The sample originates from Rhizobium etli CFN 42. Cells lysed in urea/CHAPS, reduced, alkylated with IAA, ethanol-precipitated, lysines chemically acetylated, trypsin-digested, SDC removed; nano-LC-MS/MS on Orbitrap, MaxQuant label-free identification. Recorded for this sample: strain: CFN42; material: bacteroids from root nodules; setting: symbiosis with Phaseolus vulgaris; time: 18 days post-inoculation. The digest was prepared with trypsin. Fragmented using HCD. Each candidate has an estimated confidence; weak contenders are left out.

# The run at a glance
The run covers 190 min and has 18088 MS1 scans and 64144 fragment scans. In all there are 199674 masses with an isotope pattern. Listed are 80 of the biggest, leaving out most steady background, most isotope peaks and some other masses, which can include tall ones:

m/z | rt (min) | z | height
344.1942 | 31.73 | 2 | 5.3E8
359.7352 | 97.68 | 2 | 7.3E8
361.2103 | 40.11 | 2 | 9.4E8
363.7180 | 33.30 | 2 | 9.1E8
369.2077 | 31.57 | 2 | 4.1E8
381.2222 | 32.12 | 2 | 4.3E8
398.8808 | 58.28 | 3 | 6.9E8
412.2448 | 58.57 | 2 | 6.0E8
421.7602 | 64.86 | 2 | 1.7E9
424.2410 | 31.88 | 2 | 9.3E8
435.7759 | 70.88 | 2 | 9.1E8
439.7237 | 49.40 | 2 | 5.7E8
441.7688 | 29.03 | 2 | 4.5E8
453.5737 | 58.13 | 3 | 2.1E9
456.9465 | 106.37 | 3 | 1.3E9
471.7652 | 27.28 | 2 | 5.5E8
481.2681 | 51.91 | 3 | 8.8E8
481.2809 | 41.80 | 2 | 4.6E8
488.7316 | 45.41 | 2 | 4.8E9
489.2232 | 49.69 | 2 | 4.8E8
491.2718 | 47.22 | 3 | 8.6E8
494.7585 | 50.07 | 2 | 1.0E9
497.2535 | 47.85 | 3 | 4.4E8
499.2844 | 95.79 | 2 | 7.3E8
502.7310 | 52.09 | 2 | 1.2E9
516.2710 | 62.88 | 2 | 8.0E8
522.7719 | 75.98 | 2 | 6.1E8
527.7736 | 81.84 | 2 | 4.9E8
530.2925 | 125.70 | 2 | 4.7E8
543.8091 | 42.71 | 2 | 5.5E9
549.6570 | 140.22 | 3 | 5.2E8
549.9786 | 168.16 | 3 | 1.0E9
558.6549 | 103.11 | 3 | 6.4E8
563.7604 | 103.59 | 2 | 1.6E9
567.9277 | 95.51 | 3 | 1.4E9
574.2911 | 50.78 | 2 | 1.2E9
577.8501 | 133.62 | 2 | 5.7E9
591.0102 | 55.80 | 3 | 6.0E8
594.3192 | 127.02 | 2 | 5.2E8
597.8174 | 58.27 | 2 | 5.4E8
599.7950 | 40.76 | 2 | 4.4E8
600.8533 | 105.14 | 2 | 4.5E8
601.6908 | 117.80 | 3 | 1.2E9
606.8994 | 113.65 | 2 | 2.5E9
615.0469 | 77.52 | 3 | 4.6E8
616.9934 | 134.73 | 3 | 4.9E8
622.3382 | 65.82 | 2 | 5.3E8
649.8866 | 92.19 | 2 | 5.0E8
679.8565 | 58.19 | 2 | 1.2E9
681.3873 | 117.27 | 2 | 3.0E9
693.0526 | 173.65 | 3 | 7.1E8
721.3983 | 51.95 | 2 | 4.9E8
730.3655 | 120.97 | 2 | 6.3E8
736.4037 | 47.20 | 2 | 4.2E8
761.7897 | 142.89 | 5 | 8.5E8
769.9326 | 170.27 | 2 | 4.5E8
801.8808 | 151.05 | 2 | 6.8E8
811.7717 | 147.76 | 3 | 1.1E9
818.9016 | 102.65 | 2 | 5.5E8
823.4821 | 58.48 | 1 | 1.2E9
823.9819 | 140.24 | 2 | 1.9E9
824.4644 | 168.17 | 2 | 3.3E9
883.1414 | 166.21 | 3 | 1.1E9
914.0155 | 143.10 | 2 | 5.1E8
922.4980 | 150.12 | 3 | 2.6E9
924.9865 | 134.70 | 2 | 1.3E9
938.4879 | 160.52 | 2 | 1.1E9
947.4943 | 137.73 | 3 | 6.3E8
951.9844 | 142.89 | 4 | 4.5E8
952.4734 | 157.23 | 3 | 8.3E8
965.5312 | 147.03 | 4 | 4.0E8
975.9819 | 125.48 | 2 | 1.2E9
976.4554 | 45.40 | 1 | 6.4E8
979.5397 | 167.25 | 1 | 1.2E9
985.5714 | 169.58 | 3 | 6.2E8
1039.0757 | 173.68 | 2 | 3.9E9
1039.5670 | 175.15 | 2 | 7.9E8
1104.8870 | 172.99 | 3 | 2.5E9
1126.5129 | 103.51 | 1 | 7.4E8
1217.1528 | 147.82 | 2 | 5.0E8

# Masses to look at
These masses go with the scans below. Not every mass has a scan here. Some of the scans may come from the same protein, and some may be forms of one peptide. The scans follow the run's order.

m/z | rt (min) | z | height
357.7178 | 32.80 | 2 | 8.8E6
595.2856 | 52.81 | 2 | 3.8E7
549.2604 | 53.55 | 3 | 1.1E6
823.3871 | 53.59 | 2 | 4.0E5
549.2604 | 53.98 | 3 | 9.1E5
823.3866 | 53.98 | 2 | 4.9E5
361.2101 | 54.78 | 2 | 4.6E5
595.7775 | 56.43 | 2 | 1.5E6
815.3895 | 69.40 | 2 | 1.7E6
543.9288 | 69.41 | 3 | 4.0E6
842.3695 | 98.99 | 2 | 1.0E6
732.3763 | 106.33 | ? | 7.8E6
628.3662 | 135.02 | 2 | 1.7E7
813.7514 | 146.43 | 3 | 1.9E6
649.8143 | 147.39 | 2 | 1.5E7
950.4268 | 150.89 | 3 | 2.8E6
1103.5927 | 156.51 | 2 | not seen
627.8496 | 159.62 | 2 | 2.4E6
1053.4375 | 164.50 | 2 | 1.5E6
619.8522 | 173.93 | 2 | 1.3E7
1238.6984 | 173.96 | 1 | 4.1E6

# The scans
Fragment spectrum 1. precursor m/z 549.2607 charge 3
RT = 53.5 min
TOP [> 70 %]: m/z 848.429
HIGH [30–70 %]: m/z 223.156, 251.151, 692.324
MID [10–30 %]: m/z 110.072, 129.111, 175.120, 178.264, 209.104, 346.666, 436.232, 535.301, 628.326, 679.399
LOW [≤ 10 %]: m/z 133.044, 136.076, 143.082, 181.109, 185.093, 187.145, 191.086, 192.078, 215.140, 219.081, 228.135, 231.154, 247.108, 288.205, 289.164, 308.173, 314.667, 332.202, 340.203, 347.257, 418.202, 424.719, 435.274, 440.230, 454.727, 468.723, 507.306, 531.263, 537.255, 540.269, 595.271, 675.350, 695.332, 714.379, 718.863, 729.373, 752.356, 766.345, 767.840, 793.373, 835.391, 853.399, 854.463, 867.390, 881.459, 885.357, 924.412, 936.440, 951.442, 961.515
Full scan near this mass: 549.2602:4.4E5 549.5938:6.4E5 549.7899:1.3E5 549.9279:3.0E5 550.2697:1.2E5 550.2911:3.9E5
Peak labels: 175.12 is y1 +R, 288.21 is y2 +L, 595.27 is y4 +C[Carbamidomethyl]M[Oxidation], 692.32 is y5 +P, 346.67 is y5(2+), 793.37 is y6 +T, 951.44 is y8 +GT, 209.10 is b2 +AH, 308.17 is b3 +V, 436.23 is b4 +Q, 535.30 is b5 +V, 695.33 is b6 +C[Carbamidomethyl], 752.36 is b7 +G, 853.40 is b8 +T, 628.33 is y5-64, 314.67 is y5-64(2+), 729.37 is y6-64, 835.39 is b8-18, 418.20 is b8-18(2+), 936.44 is b9-18, 468.72 is b9-18(2+), 181.11 is a2, 507.31 is a5, 110.07 is Imm-H, 133.04 is Imm-C(cam)
Best hit: AHVQVC[Carbamidomethyl]GTTPC[Carbamidomethyl]M[Oxidation]LR
How sure: confident

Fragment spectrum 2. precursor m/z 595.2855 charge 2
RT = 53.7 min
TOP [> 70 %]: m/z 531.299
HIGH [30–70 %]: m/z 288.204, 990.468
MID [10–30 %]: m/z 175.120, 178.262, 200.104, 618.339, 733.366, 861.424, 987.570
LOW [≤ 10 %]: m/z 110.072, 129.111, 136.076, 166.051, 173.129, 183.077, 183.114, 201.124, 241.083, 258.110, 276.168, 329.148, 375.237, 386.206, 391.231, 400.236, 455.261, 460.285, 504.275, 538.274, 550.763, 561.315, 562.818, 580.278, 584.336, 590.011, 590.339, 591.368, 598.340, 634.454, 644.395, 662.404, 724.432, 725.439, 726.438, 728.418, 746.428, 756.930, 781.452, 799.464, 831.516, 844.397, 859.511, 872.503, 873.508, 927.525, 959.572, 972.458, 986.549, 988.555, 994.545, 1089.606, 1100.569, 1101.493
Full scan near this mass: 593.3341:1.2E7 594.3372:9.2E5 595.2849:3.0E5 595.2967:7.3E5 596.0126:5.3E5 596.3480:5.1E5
Peak labels: 175.12 is y1 +R, 276.17 is y2 +T, 375.24 is y3 +V, 561.32 is y4 +W, 618.34 is y5 +G, 733.37 is y6 +D, 861.42 is y7 +Q, 990.47 is y8 +E, 200.10 is b2 +AQ, 329.15 is b3 +E, 844.40 is y7-17, 972.46 is y8-18, 1101.49 is y9-17, 550.76 is y9-18(2+), 183.08 is b2-17
Best hit: AQEQDGWVTR
How sure: confident

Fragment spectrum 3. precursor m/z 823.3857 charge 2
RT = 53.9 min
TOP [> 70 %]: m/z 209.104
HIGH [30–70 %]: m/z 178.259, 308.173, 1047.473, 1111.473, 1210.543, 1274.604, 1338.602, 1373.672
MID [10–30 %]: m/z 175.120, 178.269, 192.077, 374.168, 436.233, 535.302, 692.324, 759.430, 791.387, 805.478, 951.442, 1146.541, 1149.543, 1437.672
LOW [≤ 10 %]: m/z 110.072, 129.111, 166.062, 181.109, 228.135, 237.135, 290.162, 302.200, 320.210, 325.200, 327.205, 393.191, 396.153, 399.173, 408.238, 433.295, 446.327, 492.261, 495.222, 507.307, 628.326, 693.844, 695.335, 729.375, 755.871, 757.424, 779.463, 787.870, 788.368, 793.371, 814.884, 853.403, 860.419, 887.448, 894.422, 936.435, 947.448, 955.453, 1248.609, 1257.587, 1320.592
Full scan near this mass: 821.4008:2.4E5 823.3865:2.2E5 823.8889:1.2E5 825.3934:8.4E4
Same neutral mass as scan 1, in a different charge state and at about the same time. Recurring here: scan 1's b4, b5, b6, b8, y1, y5, y6 and y8.
Peak labels: 175.12 is y1 +R, 692.32 is y5, 793.37 is y6 +T, 894.42 is y7 +T, 951.44 is y8 +G, 1111.47 is y9 +C[Carbamidomethyl], 1210.54 is y10 +V, 1338.60 is y11 +Q, 1437.67 is y12 +V, 787.87 is y13(2+) +H, 209.10 is b2 +AH, 308.17 is b3 +V, 436.23 is b4 +Q, 535.30 is b5 +V, 695.34 is b6 +C[Carbamidomethyl], 853.40 is b8 +GT, 628.33 is y5-64, 729.38 is y6-64, 887.45 is y8-64, 1047.47 is y9-64, 1146.54 is y10-64, 1274.60 is y11-64, 1320.59 is y11-18, 1373.67 is y12-64, 755.87 is y13-64(2+), 290.16 is b3-18, 936.44 is b9-18, 181.11 is a2, 408.24 is a4, 507.31 is a5, 791.39 is p-64(2+), 228.14 is internal-VQ, 237.14 is internal-HV, 327.21 is internal-VQV, 110.07 is Imm-H, 788.37 is y13(2+)+i
Best hit: AHVQVC[Carbamidomethyl]GTTPC[Carbamidomethyl]M[Oxidation]LR
How sure: confident

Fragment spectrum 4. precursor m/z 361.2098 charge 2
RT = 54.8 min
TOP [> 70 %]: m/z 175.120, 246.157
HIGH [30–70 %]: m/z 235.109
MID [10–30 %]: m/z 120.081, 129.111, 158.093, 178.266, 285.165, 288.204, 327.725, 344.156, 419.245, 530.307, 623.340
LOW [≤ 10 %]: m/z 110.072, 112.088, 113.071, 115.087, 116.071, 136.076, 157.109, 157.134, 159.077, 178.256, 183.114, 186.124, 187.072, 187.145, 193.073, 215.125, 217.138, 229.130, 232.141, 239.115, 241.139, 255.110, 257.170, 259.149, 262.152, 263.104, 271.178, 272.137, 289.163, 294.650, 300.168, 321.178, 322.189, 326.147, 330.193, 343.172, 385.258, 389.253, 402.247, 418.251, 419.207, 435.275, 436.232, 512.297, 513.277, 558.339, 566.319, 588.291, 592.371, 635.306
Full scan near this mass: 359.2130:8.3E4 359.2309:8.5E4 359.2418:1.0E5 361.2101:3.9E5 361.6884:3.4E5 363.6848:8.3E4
Peak labels: no ion series assigned
Best hit: unassigned

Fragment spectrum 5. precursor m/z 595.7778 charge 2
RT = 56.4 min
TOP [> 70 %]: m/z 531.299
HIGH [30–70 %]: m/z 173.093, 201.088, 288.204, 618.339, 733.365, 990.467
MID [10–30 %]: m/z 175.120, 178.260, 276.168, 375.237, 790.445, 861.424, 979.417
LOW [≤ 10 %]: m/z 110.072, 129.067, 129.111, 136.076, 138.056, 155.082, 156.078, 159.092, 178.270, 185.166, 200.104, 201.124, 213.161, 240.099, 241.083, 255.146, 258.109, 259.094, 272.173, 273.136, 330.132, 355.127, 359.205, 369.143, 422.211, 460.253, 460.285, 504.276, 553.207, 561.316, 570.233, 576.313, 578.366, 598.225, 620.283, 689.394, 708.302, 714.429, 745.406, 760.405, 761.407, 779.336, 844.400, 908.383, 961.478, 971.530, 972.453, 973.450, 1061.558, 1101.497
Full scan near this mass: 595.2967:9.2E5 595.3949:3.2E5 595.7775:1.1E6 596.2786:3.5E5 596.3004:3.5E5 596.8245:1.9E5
Against scan 2, this peptide measures about 0.98 Da heavier. The peaks in common include that scan's y1, y2, y3, y4, y5, y6, y7 and y8. Shifted by that mass: scan 2's b2 to 201.09, b3 to 330.13.
Peak labels: 175.12 is y1 +R, 276.17 is y2 +T, 375.24 is y3 +V, 561.32 is y4 +W, 618.34 is y5 +G, 733.37 is y6 +D, 861.42 is y7 +Q, 990.47 is y8 +E, 201.09 is b2 +AQ[Deamidated], 330.13 is b3 +E, 844.40 is y7-17, 422.21 is y7-18(2+), 972.45 is y8-18, 973.45 is y8-17, 1101.50 is y9-18, 173.09 is a2, 201.12 is internal-VT, 240.10 is internal-EQ-18, 241.08 is internal-Q[Deamidated]E-18, 258.11 is internal-EQ, 259.09 is internal-Q[Deamidated]E, 159.09 is Imm-W
Best hit: AQ[Deamidated]EQDGWVTR
How sure: confident

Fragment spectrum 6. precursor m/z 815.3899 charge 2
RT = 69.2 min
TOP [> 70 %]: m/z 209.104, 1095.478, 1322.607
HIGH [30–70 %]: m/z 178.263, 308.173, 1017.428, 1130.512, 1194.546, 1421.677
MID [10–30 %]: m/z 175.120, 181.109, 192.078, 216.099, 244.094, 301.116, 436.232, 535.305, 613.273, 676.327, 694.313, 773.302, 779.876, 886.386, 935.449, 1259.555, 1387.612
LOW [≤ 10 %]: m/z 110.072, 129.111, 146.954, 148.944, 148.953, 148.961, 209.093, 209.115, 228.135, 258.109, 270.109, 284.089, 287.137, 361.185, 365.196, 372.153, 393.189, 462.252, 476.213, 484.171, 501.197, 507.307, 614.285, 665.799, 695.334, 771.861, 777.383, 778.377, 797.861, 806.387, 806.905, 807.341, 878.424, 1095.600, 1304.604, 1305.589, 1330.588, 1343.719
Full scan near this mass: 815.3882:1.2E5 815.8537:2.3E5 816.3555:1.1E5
Compared with scan 3, this peptide measures about 15.99 Da lighter. Shared peaks include that scan's b2, b3, b4, b5, b6 and y1. Moved by the same mass: that scan's y5 to 676.33, y6 to 777.38, y7 to 878.42, y8 to 935.45, y9 to 1095.48.
Peak labels: 175.12 is y1 +R, 676.33 is y5, 777.38 is y6 +T, 878.42 is y7 +T, 935.45 is y8 +G, 1095.48 is y9 +C[Carbamidomethyl], 1194.55 is y10 +V, 1322.61 is y11 +Q, 1421.68 is y12 +V, 779.88 is y13(2+) +H, 209.10 is b2 +AH, 308.17 is b3 +V, 436.23 is b4 +Q, 535.31 is b5 +V, 695.33 is b6 +C[Carbamidomethyl], 1304.60 is y11-18, 1305.59 is y11-17, 181.11 is a2, 507.31 is a5, 806.39 is p-18(2+), 228.14 is internal-VQ, 365.20 is internal-HVQ, 110.07 is Imm-H
Best hit: AHVQVC[Carbamidomethyl]GTTPC[Carbamidomethyl]MLR
How sure: confident
Likely also present: NEGAEIMLC[Carbamidomethyl]HDADR (2+, m/z 815.85): 244.09 is b2, 301.12 is b3, 361.19 is y3, 372.15 is b4, 476.21 is y4, 501.20 is b5, 613.27 is y5, 614.29 is b6, 773.30 is y6, 886.39 is y7, 1017.43 is y8, 1130.51 is y9, 1259.56 is y10, 1330.59 is y11, 1387.61 is y12

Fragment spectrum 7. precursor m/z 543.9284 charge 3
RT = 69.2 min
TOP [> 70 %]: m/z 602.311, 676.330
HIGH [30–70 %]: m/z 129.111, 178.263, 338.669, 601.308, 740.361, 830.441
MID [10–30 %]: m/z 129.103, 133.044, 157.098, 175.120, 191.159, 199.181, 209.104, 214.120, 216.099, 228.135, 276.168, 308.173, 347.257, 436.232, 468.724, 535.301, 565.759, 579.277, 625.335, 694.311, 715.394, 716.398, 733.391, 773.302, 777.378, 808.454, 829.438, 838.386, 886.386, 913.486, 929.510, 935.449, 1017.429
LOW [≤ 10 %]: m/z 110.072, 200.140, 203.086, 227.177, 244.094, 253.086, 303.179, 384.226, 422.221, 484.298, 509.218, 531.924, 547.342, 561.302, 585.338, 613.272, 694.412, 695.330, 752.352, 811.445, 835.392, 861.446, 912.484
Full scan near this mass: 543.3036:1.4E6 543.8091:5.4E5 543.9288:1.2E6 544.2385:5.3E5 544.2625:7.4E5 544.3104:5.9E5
Same neutral mass as scan 6, in a different charge state and at about the same time. The peaks in common include scan 6's b3, b4, b5, b6, y1, y5, y6 and y8.
Peak labels: 175.12 is y1 +R, 579.28 is y4 +C[Carbamidomethyl]ML, 676.33 is y5 +P, 338.67 is y5(2+), 777.38 is y6 +T, 935.45 is y8 +GT, 209.10 is b2 +AH, 308.17 is b3 +V, 436.23 is b4 +Q, 535.30 is b5 +V, 695.33 is b6 +C[Carbamidomethyl], 752.35 is b7 +G, 835.39 is b8-18, 468.72 is b9-18(2+), 110.07 is Imm-H, 133.04 is Imm-C(cam)
Best hit: AHVQVC[Carbamidomethyl]GTTPC[Carbamidomethyl]MLR
How sure: confident

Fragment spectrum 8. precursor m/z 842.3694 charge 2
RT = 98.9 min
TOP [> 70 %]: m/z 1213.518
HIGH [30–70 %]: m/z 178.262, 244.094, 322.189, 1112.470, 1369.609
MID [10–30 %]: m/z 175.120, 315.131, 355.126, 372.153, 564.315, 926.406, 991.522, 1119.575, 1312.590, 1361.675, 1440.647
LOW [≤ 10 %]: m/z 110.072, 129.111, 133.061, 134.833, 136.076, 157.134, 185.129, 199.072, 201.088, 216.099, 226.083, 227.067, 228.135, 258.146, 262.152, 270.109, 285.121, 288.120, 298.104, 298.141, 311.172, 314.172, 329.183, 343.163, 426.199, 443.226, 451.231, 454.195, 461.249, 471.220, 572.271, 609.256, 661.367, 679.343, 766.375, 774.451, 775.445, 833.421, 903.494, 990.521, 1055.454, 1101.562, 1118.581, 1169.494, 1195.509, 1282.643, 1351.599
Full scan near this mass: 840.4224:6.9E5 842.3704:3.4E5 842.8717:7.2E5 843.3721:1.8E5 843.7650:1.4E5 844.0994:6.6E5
Peak labels: 175.12 is y1 +R, 322.19 is y2 +F, 451.23 is y3 +E, 564.32 is y4 +I, 679.34 is y5 +D, 766.38 is y6 +S, 926.41 is y7 +C[Carbamidomethyl], 1055.45 is y8 +E, 1112.47 is y9 +G, 1213.52 is y10 +T, 1312.59 is y11 +V, 1369.61 is y12 +G, 1440.65 is y13 +A, 244.09 is b2 +DQ, 315.13 is b3 +A, 372.15 is b4 +G, 471.22 is b5 +V, 572.27 is b6 +T, 1195.51 is y10-18, 1351.60 is y12-18, 226.08 is b2-18, 227.07 is b2-17, 298.10 is b3-17, 355.13 is b4-17, 454.20 is b5-17, 216.10 is a2, 443.23 is a5, 228.14 is internal-AGV, 258.15 is internal-GVT, 270.11 is internal-TGE-18, 288.12 is internal-TGE, 329.18 is internal-AGVT
Best hit: DQAGVTGEC[Carbamidomethyl]SDIEFR
How sure: confident
Likely also present: IAESYQSELTVAQSR (2+, m/z 841.43): 185.13 is b2, 262.15 is y2, 314.17 is b3, 461.25 is y4, 661.37 is y6, 774.45 is y7, 903.49 is y8, 990.52 is y9, 1118.58 is y10

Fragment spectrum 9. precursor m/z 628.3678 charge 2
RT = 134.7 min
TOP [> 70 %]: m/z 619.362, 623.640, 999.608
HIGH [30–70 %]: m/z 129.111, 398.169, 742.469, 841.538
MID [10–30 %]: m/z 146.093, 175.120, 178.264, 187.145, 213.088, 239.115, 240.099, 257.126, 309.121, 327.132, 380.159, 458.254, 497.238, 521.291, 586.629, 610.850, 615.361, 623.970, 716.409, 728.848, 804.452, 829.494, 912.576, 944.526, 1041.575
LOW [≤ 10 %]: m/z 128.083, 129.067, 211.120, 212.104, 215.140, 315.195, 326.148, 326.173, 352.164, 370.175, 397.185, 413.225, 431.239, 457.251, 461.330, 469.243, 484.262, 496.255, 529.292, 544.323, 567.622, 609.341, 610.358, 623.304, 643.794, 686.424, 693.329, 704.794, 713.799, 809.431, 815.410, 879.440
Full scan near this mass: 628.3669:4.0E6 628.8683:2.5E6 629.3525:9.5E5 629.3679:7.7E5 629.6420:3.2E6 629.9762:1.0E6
Peak labels: 175.12 is y1 +R, 315.20 is y5(2+), 742.47 is y6 +I, 841.54 is y7 +V, 912.58 is y8 +A, 999.61 is y9 +S, 257.13 is b2 +QQ, 239.12 is b2-18, 240.10 is b2-17, 326.15 is b3-18, 327.13 is b3-17, 397.19 is b4-18, 398.17 is b4-17, 496.26 is b5-18, 497.24 is b5-17, 609.34 is b6-18, 619.36 is p-18(2+)
Best hit: QQSAVIPLLMR
How sure: confident

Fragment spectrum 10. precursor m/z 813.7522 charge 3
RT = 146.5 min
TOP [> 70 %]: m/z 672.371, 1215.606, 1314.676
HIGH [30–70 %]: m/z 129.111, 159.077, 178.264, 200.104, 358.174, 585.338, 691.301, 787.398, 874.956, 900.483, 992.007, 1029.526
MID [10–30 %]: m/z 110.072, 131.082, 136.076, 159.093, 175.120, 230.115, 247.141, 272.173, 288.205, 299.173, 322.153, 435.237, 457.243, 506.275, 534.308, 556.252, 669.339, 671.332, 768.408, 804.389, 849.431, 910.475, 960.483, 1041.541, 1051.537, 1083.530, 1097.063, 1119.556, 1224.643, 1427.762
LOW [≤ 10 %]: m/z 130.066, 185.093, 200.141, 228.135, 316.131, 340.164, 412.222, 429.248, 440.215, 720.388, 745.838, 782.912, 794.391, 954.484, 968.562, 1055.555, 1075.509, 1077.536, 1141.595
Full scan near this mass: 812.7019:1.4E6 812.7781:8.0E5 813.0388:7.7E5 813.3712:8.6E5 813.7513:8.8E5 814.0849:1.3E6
Peak labels: 175.12 is y1 +R, 288.21 is y2 +I, 585.34 is y5 +PAE, 672.37 is y6 +S, 787.40 is y7 +D, 900.48 is y8 +L, 1029.53 is y9 +E, 1215.61 is y10 +W, 1314.68 is y11 +V, 1427.76 is y12 +I, 782.91 is y13(2+) +H, 874.96 is y15(2+) +PS, 910.48 is y16(2+) +A, 992.01 is y17(2+) +Y, 1041.54 is y18(2+) +V, 159.08 is b2 +SA, 230.12 is b3 +A, 358.17 is b4 +Q, 457.24 is b5 +V, 1224.64 is b12, 1097.06 is y19-17(2+), 340.16 is b4-18, 440.22 is b5-17, 131.08 is a2, 429.25 is a5, 185.09 is internal-PS, 200.10 is internal-AQ, 200.14 is internal-QV-28, 228.14 is internal-QV, 299.17 is internal-AQV, 316.13 is internal-WE, 322.15 is internal-PSH, 435.24 is internal-PSHI, 534.31 is internal-PSHIV, 720.39 is internal-PSHIVW, 110.07 is Imm-H, 136.08 is Imm-Y, 159.09 is Imm-W
Best hit: SAAQVYAPSHIVWELDSPAEIR
How sure: confident

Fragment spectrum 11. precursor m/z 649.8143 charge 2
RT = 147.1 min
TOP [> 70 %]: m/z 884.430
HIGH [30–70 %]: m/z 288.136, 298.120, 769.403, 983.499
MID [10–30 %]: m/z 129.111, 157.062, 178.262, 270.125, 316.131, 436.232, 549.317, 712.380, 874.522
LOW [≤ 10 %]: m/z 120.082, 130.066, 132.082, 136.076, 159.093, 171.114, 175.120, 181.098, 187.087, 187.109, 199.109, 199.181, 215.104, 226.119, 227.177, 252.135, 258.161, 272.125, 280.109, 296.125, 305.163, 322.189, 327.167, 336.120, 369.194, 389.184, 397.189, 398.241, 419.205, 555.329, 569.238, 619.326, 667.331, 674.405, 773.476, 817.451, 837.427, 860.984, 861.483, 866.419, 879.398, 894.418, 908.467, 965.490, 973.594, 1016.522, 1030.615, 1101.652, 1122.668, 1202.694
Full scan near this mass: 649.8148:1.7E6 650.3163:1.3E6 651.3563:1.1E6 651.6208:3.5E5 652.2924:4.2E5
Peak labels: 175.12 is y1 +R, 322.19 is y2 +F, 436.23 is y3 +N, 549.32 is y4 +L, 712.38 is y5 +Y, 769.40 is y6 +G, 884.43 is y7 +D, 983.50 is y8 +V, 316.13 is b2 +EW, 305.16 is y2-17, 419.21 is y3-17, 866.42 is y7-18, 965.49 is y8-18, 298.12 is b2-18, 397.19 is b3-18, 569.24 is b5-18, 288.14 is a2, 187.11 is internal-VD-28, 215.10 is internal-VD, 272.13 is internal-VDG, 336.12 is internal-DGY, 120.08 is Imm-F, 136.08 is Imm-Y, 159.09 is Imm-W
Best hit: EWVDGYLNFR
How sure: confident

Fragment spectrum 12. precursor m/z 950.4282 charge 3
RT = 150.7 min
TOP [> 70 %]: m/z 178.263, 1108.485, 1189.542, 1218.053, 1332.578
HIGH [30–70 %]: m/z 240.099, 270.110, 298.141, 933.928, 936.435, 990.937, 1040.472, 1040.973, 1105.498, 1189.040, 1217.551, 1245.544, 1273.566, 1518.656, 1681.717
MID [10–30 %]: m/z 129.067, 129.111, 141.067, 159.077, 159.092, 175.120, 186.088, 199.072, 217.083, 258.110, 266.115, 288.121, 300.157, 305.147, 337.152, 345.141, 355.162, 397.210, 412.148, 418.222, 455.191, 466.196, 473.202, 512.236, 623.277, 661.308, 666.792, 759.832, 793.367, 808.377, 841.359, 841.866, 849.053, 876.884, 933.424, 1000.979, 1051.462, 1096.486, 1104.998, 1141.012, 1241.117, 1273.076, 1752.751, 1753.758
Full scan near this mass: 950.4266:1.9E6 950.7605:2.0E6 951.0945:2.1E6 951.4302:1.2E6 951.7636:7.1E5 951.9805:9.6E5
Peak labels: 175.12 is y1 +R, 418.22 is y3 +GW, 661.31 is y6 +GGE, 808.38 is y7 +F, 936.44 is y8 +Q, 1051.46 is y9 +D, 1108.49 is y10 +G, 1245.54 is y11 +H, 623.28 is y11(2+), 1332.58 is y12 +S, 666.79 is y12(2+), 1518.66 is y13 +W, 759.83 is y13(2+), 1681.72 is y14 +Y, 841.36 is y14(2+), 1752.75 is y15 +A, 876.88 is y15(2+), 933.42 is y16(2+) +L, 990.94 is y17(2+) +D, 1040.47 is y18(2+) +V, 1105.00 is y19(2+) +E, 1189.04 is y21(2+) +PA, 1217.55 is y22(2+) +G, 159.08 is b2 +AS, 288.12 is b3 +E, 473.20 is b5 +QG, 1096.49 is y19-17(2+), 1273.08 is y23-17(2+), 141.07 is b2-18, 270.11 is b3-18, 455.19 is b5-18, 186.09 is internal-QG, 199.07 is internal-SE-18, 217.08 is internal-SE, 240.10 is internal-EQ-18, 258.11 is internal-EQ, 298.14 is internal-PAE, 300.16 is internal-AEV, 345.14 is internal-SEQ, 355.16 is internal-GPAE, 397.21 is internal-PAEV, 512.24 is internal-PAEVD, 159.09 is Imm-W, 841.87 is y14(2+)+i, 933.93 is y16(2+)+i, 1040.97 is y18(2+)+i, 1105.50 is y19(2+)+i, 1189.54 is y21(2+)+i, 1218.05 is y22(2+)+i, 1753.76 is y15+i
Best hit: ASEQGPAEVDLAYWSHGDQFGGEGWR
How sure: confident

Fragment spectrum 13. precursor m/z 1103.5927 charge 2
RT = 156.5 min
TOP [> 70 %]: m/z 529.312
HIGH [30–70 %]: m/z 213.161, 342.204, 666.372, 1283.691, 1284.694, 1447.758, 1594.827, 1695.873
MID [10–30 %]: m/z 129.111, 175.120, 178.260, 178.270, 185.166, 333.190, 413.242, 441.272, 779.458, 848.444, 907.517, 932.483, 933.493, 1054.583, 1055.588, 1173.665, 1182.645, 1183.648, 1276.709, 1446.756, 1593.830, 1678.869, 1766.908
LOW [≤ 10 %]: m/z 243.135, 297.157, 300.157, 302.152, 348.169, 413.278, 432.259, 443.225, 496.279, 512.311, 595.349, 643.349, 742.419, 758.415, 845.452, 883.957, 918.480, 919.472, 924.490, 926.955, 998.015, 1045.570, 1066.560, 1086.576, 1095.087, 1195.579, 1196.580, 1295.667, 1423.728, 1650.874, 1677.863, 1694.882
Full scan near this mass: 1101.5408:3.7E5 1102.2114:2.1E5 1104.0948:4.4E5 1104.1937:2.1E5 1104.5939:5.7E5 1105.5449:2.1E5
Peak labels: 175.12 is y1 +R, 333.19 is y3 +GT, 432.26 is y4 +V, 529.31 is y5 +P, 666.37 is y6 +H, 779.46 is y7 +L, 907.52 is y8 +Q, 1054.58 is y9 +F, 1182.65 is y10 +Q, 1283.69 is y11 +T, 1446.76 is y12 +Y, 1593.83 is y13 +F, 1694.88 is y14 +T, 213.16 is b2 +VL, 342.20 is b3 +E, 441.27 is b4 +V, 512.31 is b5 +A, 1677.86 is b14, 595.35 is b6-18, 742.42 is b7-18, 185.17 is a2, 413.28 is a4, 1095.09 is p-17(2+), 243.14 is internal-LE, 300.16 is internal-EVA, 413.24 is internal-LEVA, 1055.59 is y9+i, 1284.69 is y11+i
Best hit: VLEVATFYTQFQLHPVGTR
How sure: confident

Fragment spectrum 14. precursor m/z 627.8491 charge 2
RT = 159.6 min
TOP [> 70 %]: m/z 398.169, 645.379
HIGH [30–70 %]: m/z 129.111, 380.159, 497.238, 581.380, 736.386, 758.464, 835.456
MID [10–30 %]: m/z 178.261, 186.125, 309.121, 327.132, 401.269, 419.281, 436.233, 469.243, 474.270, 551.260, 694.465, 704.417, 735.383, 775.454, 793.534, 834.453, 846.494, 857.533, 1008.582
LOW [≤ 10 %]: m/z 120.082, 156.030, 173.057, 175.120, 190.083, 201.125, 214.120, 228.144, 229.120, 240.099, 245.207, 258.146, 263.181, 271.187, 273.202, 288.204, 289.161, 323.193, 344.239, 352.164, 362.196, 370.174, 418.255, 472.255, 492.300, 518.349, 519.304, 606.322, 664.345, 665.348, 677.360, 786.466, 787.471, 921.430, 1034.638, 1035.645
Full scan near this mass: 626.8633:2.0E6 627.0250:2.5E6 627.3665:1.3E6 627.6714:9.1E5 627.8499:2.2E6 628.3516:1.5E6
Peak labels: 175.12 is y1 +R, 645.38 is y5, 323.19 is y5(2+), 758.46 is y6 +I, 857.53 is y7 +V, 240.10 is b2 +[Gln->pyro-Glu]-QQ, 327.13 is b3 +S, 398.17 is b4 +A, 497.24 is b5 +V, 581.38 is y5-64, 694.47 is y6-64, 793.53 is y7-64, 309.12 is b3-18, 380.16 is b4-18, 370.17 is a4, 469.24 is a5, 258.15 is internal-SAV
Best hit: [Gln->pyro-Glu]-QQSAVIPLLM[Oxidation]R
How sure: confident

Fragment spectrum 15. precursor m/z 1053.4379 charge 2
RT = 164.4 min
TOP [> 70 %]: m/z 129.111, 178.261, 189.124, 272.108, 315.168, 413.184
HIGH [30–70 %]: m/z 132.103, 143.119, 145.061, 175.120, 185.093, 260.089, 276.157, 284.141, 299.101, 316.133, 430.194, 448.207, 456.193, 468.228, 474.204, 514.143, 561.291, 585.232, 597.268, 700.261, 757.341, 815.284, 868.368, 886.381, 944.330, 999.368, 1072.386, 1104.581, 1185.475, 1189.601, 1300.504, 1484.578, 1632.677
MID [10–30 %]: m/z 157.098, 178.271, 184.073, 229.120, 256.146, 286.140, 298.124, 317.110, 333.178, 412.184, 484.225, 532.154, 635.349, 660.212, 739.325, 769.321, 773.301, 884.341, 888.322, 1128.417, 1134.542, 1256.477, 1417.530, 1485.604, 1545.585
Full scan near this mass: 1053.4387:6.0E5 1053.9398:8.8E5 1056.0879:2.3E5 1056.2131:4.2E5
Peak labels: 132.10 is y1 +I, 189.12 is y2 +G, 276.16 is y3 +S, 333.18 is y4 +G, 448.21 is y5 +D, 561.29 is y6 +L, 1632.68 is y15, 474.20 is b5, 757.34 is b7 +PW, 886.38 is b8 +E, 1417.53 is b13, 1545.59 is b14 +Q, 315.17 is y4-18, 430.19 is y5-18, 272.11 is b3-18, 456.19 is b5-18, 739.33 is b7-18, 868.37 is b8-18, 260.09 is internal-DGS, 286.14 is internal-LDG, 298.12 is internal-SMP-18, 316.13 is internal-SMP, 317.11 is internal-DGSG, 413.18 is internal-PWE, 468.23 is internal-PSPW, 585.23 is internal-PWEGD, 597.27 is internal-PSPWE, 700.26 is internal-PWEGDD
Best hit: ASMPSPWEGDDDEQLDGSGI
How sure: confident

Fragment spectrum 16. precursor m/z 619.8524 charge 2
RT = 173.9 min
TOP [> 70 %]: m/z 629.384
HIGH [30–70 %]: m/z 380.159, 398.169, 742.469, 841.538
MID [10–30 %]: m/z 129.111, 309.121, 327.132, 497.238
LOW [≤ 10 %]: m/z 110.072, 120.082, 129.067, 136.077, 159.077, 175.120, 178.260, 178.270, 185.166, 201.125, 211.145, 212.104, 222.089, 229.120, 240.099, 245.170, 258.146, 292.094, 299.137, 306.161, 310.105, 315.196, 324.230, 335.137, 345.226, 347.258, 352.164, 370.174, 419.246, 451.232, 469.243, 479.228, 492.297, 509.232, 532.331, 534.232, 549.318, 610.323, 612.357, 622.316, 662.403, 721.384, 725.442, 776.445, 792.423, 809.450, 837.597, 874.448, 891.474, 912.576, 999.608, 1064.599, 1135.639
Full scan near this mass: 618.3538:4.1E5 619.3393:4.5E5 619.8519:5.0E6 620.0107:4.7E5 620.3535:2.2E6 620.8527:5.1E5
Compared with scan 14, this peptide measures about 15.99 Da lighter. Recurring here: that scan's b2, b3, b4, b5 and y1. Moved by the same mass, divided by the ion's charge: scan 14's y5 to 629.38, y5(2+) to 315.20, y6 to 742.47, y7 to 841.54.
Peak labels: 175.12 is y1 +R, 306.16 is y2 +M, 419.25 is y3 +L, 532.33 is y4 +L, 629.38 is y5 +P, 315.20 is y5(2+), 742.47 is y6 +I, 841.54 is y7 +V, 912.58 is y8 +A, 999.61 is y9 +S, 240.10 is b2 +[Gln->pyro-Glu]-QQ, 327.13 is b3 +S, 398.17 is b4 +A, 497.24 is b5 +V, 610.32 is b6 +I, 612.36 is y5-17, 725.44 is y6-17, 222.09 is b2-18, 309.12 is b3-18, 310.11 is b3-17, 380.16 is b4-18, 479.23 is b5-18, 212.10 is a2, 299.14 is a3, 370.17 is a4, 469.24 is a5, 159.08 is internal-SA, 211.15 is internal-IP, 258.15 is internal-SAV, 324.23 is internal-IPL
Best hit: [Gln->pyro-Glu]-QQSAVIPLLMR
How sure: confident

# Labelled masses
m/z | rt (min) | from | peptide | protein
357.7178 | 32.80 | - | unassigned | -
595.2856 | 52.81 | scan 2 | AQEQDGWVTR | nuoE1
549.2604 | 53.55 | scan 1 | AHVQVC[Carbamidomethyl]GTTPC[Carbamidomethyl]M[Oxidation]LR | nuoE1
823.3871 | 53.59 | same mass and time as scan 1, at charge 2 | AHVQVC[Carbamidomethyl]GTTPC[Carbamidomethyl]M[Oxidation]LR | nuoE1
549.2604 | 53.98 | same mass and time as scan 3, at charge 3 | AHVQVC[Carbamidomethyl]GTTPC[Carbamidomethyl]M[Oxidation]LR | nuoE1
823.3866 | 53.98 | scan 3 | AHVQVC[Carbamidomethyl]GTTPC[Carbamidomethyl]M[Oxidation]LR | nuoE1
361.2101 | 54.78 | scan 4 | unassigned | -
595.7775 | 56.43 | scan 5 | AQ[Deamidated]EQDGWVTR | nuoE1
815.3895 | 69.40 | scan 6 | AHVQVC[Carbamidomethyl]GTTPC[Carbamidomethyl]MLR | nuoE1
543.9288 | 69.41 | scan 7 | AHVQVC[Carbamidomethyl]GTTPC[Carbamidomethyl]MLR | nuoE1
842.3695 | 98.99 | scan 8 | DQAGVTGEC[Carbamidomethyl]SDIEFR | Hypothetical conserved protein (Q2K3N1)
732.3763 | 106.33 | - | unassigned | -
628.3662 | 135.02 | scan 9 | QQSAVIPLLMR | nuoE1
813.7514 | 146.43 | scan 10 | SAAQVYAPSHIVWELDSPAEIR | Hypothetical conserved protein (Q2K3N1)
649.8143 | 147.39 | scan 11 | EWVDGYLNFR | nuoE1
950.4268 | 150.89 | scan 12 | ASEQGPAEVDLAYWSHGDQFGGEGWR | Hypothetical conserved protein (Q2K0A0)
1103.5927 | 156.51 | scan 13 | VLEVATFYTQFQLHPVGTR | nuoE1
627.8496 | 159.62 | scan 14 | [Gln->pyro-Glu]-QQSAVIPLLM[Oxidation]R | nuoE1
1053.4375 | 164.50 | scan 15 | ASMPSPWEGDDDEQLDGSGI | Hypothetical conserved protein (Q2K0A0)
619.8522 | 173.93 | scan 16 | [Gln->pyro-Glu]-QQSAVIPLLMR | nuoE1
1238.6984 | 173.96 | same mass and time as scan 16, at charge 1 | [Gln->pyro-Glu]-QQSAVIPLLMR | nuoE1

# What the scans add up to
- Scans 1, 2, 3, 5, 6, 7, 9, 11, 13, 14 and 16: 5 peptides of NADH-ubiquinone oxidoreductase chain E protein (nuoE1, Q2K9S9). These scans cover residues 38-58, 75-107 and 344-353 of its 385 residues.
- Scans 8 and 10: 2 peptides of Hypothetical conserved protein (RHE_CH03807, Q2K3N1). These scans cover residues 55-69 and 100-121 of its 338 residues.
- Scans 12 and 15: 2 peptides of Hypothetical conserved protein (RHE_PE00105, Q2K0A0). These scans cover residues 26-51 and 80-99 of its 99 residues.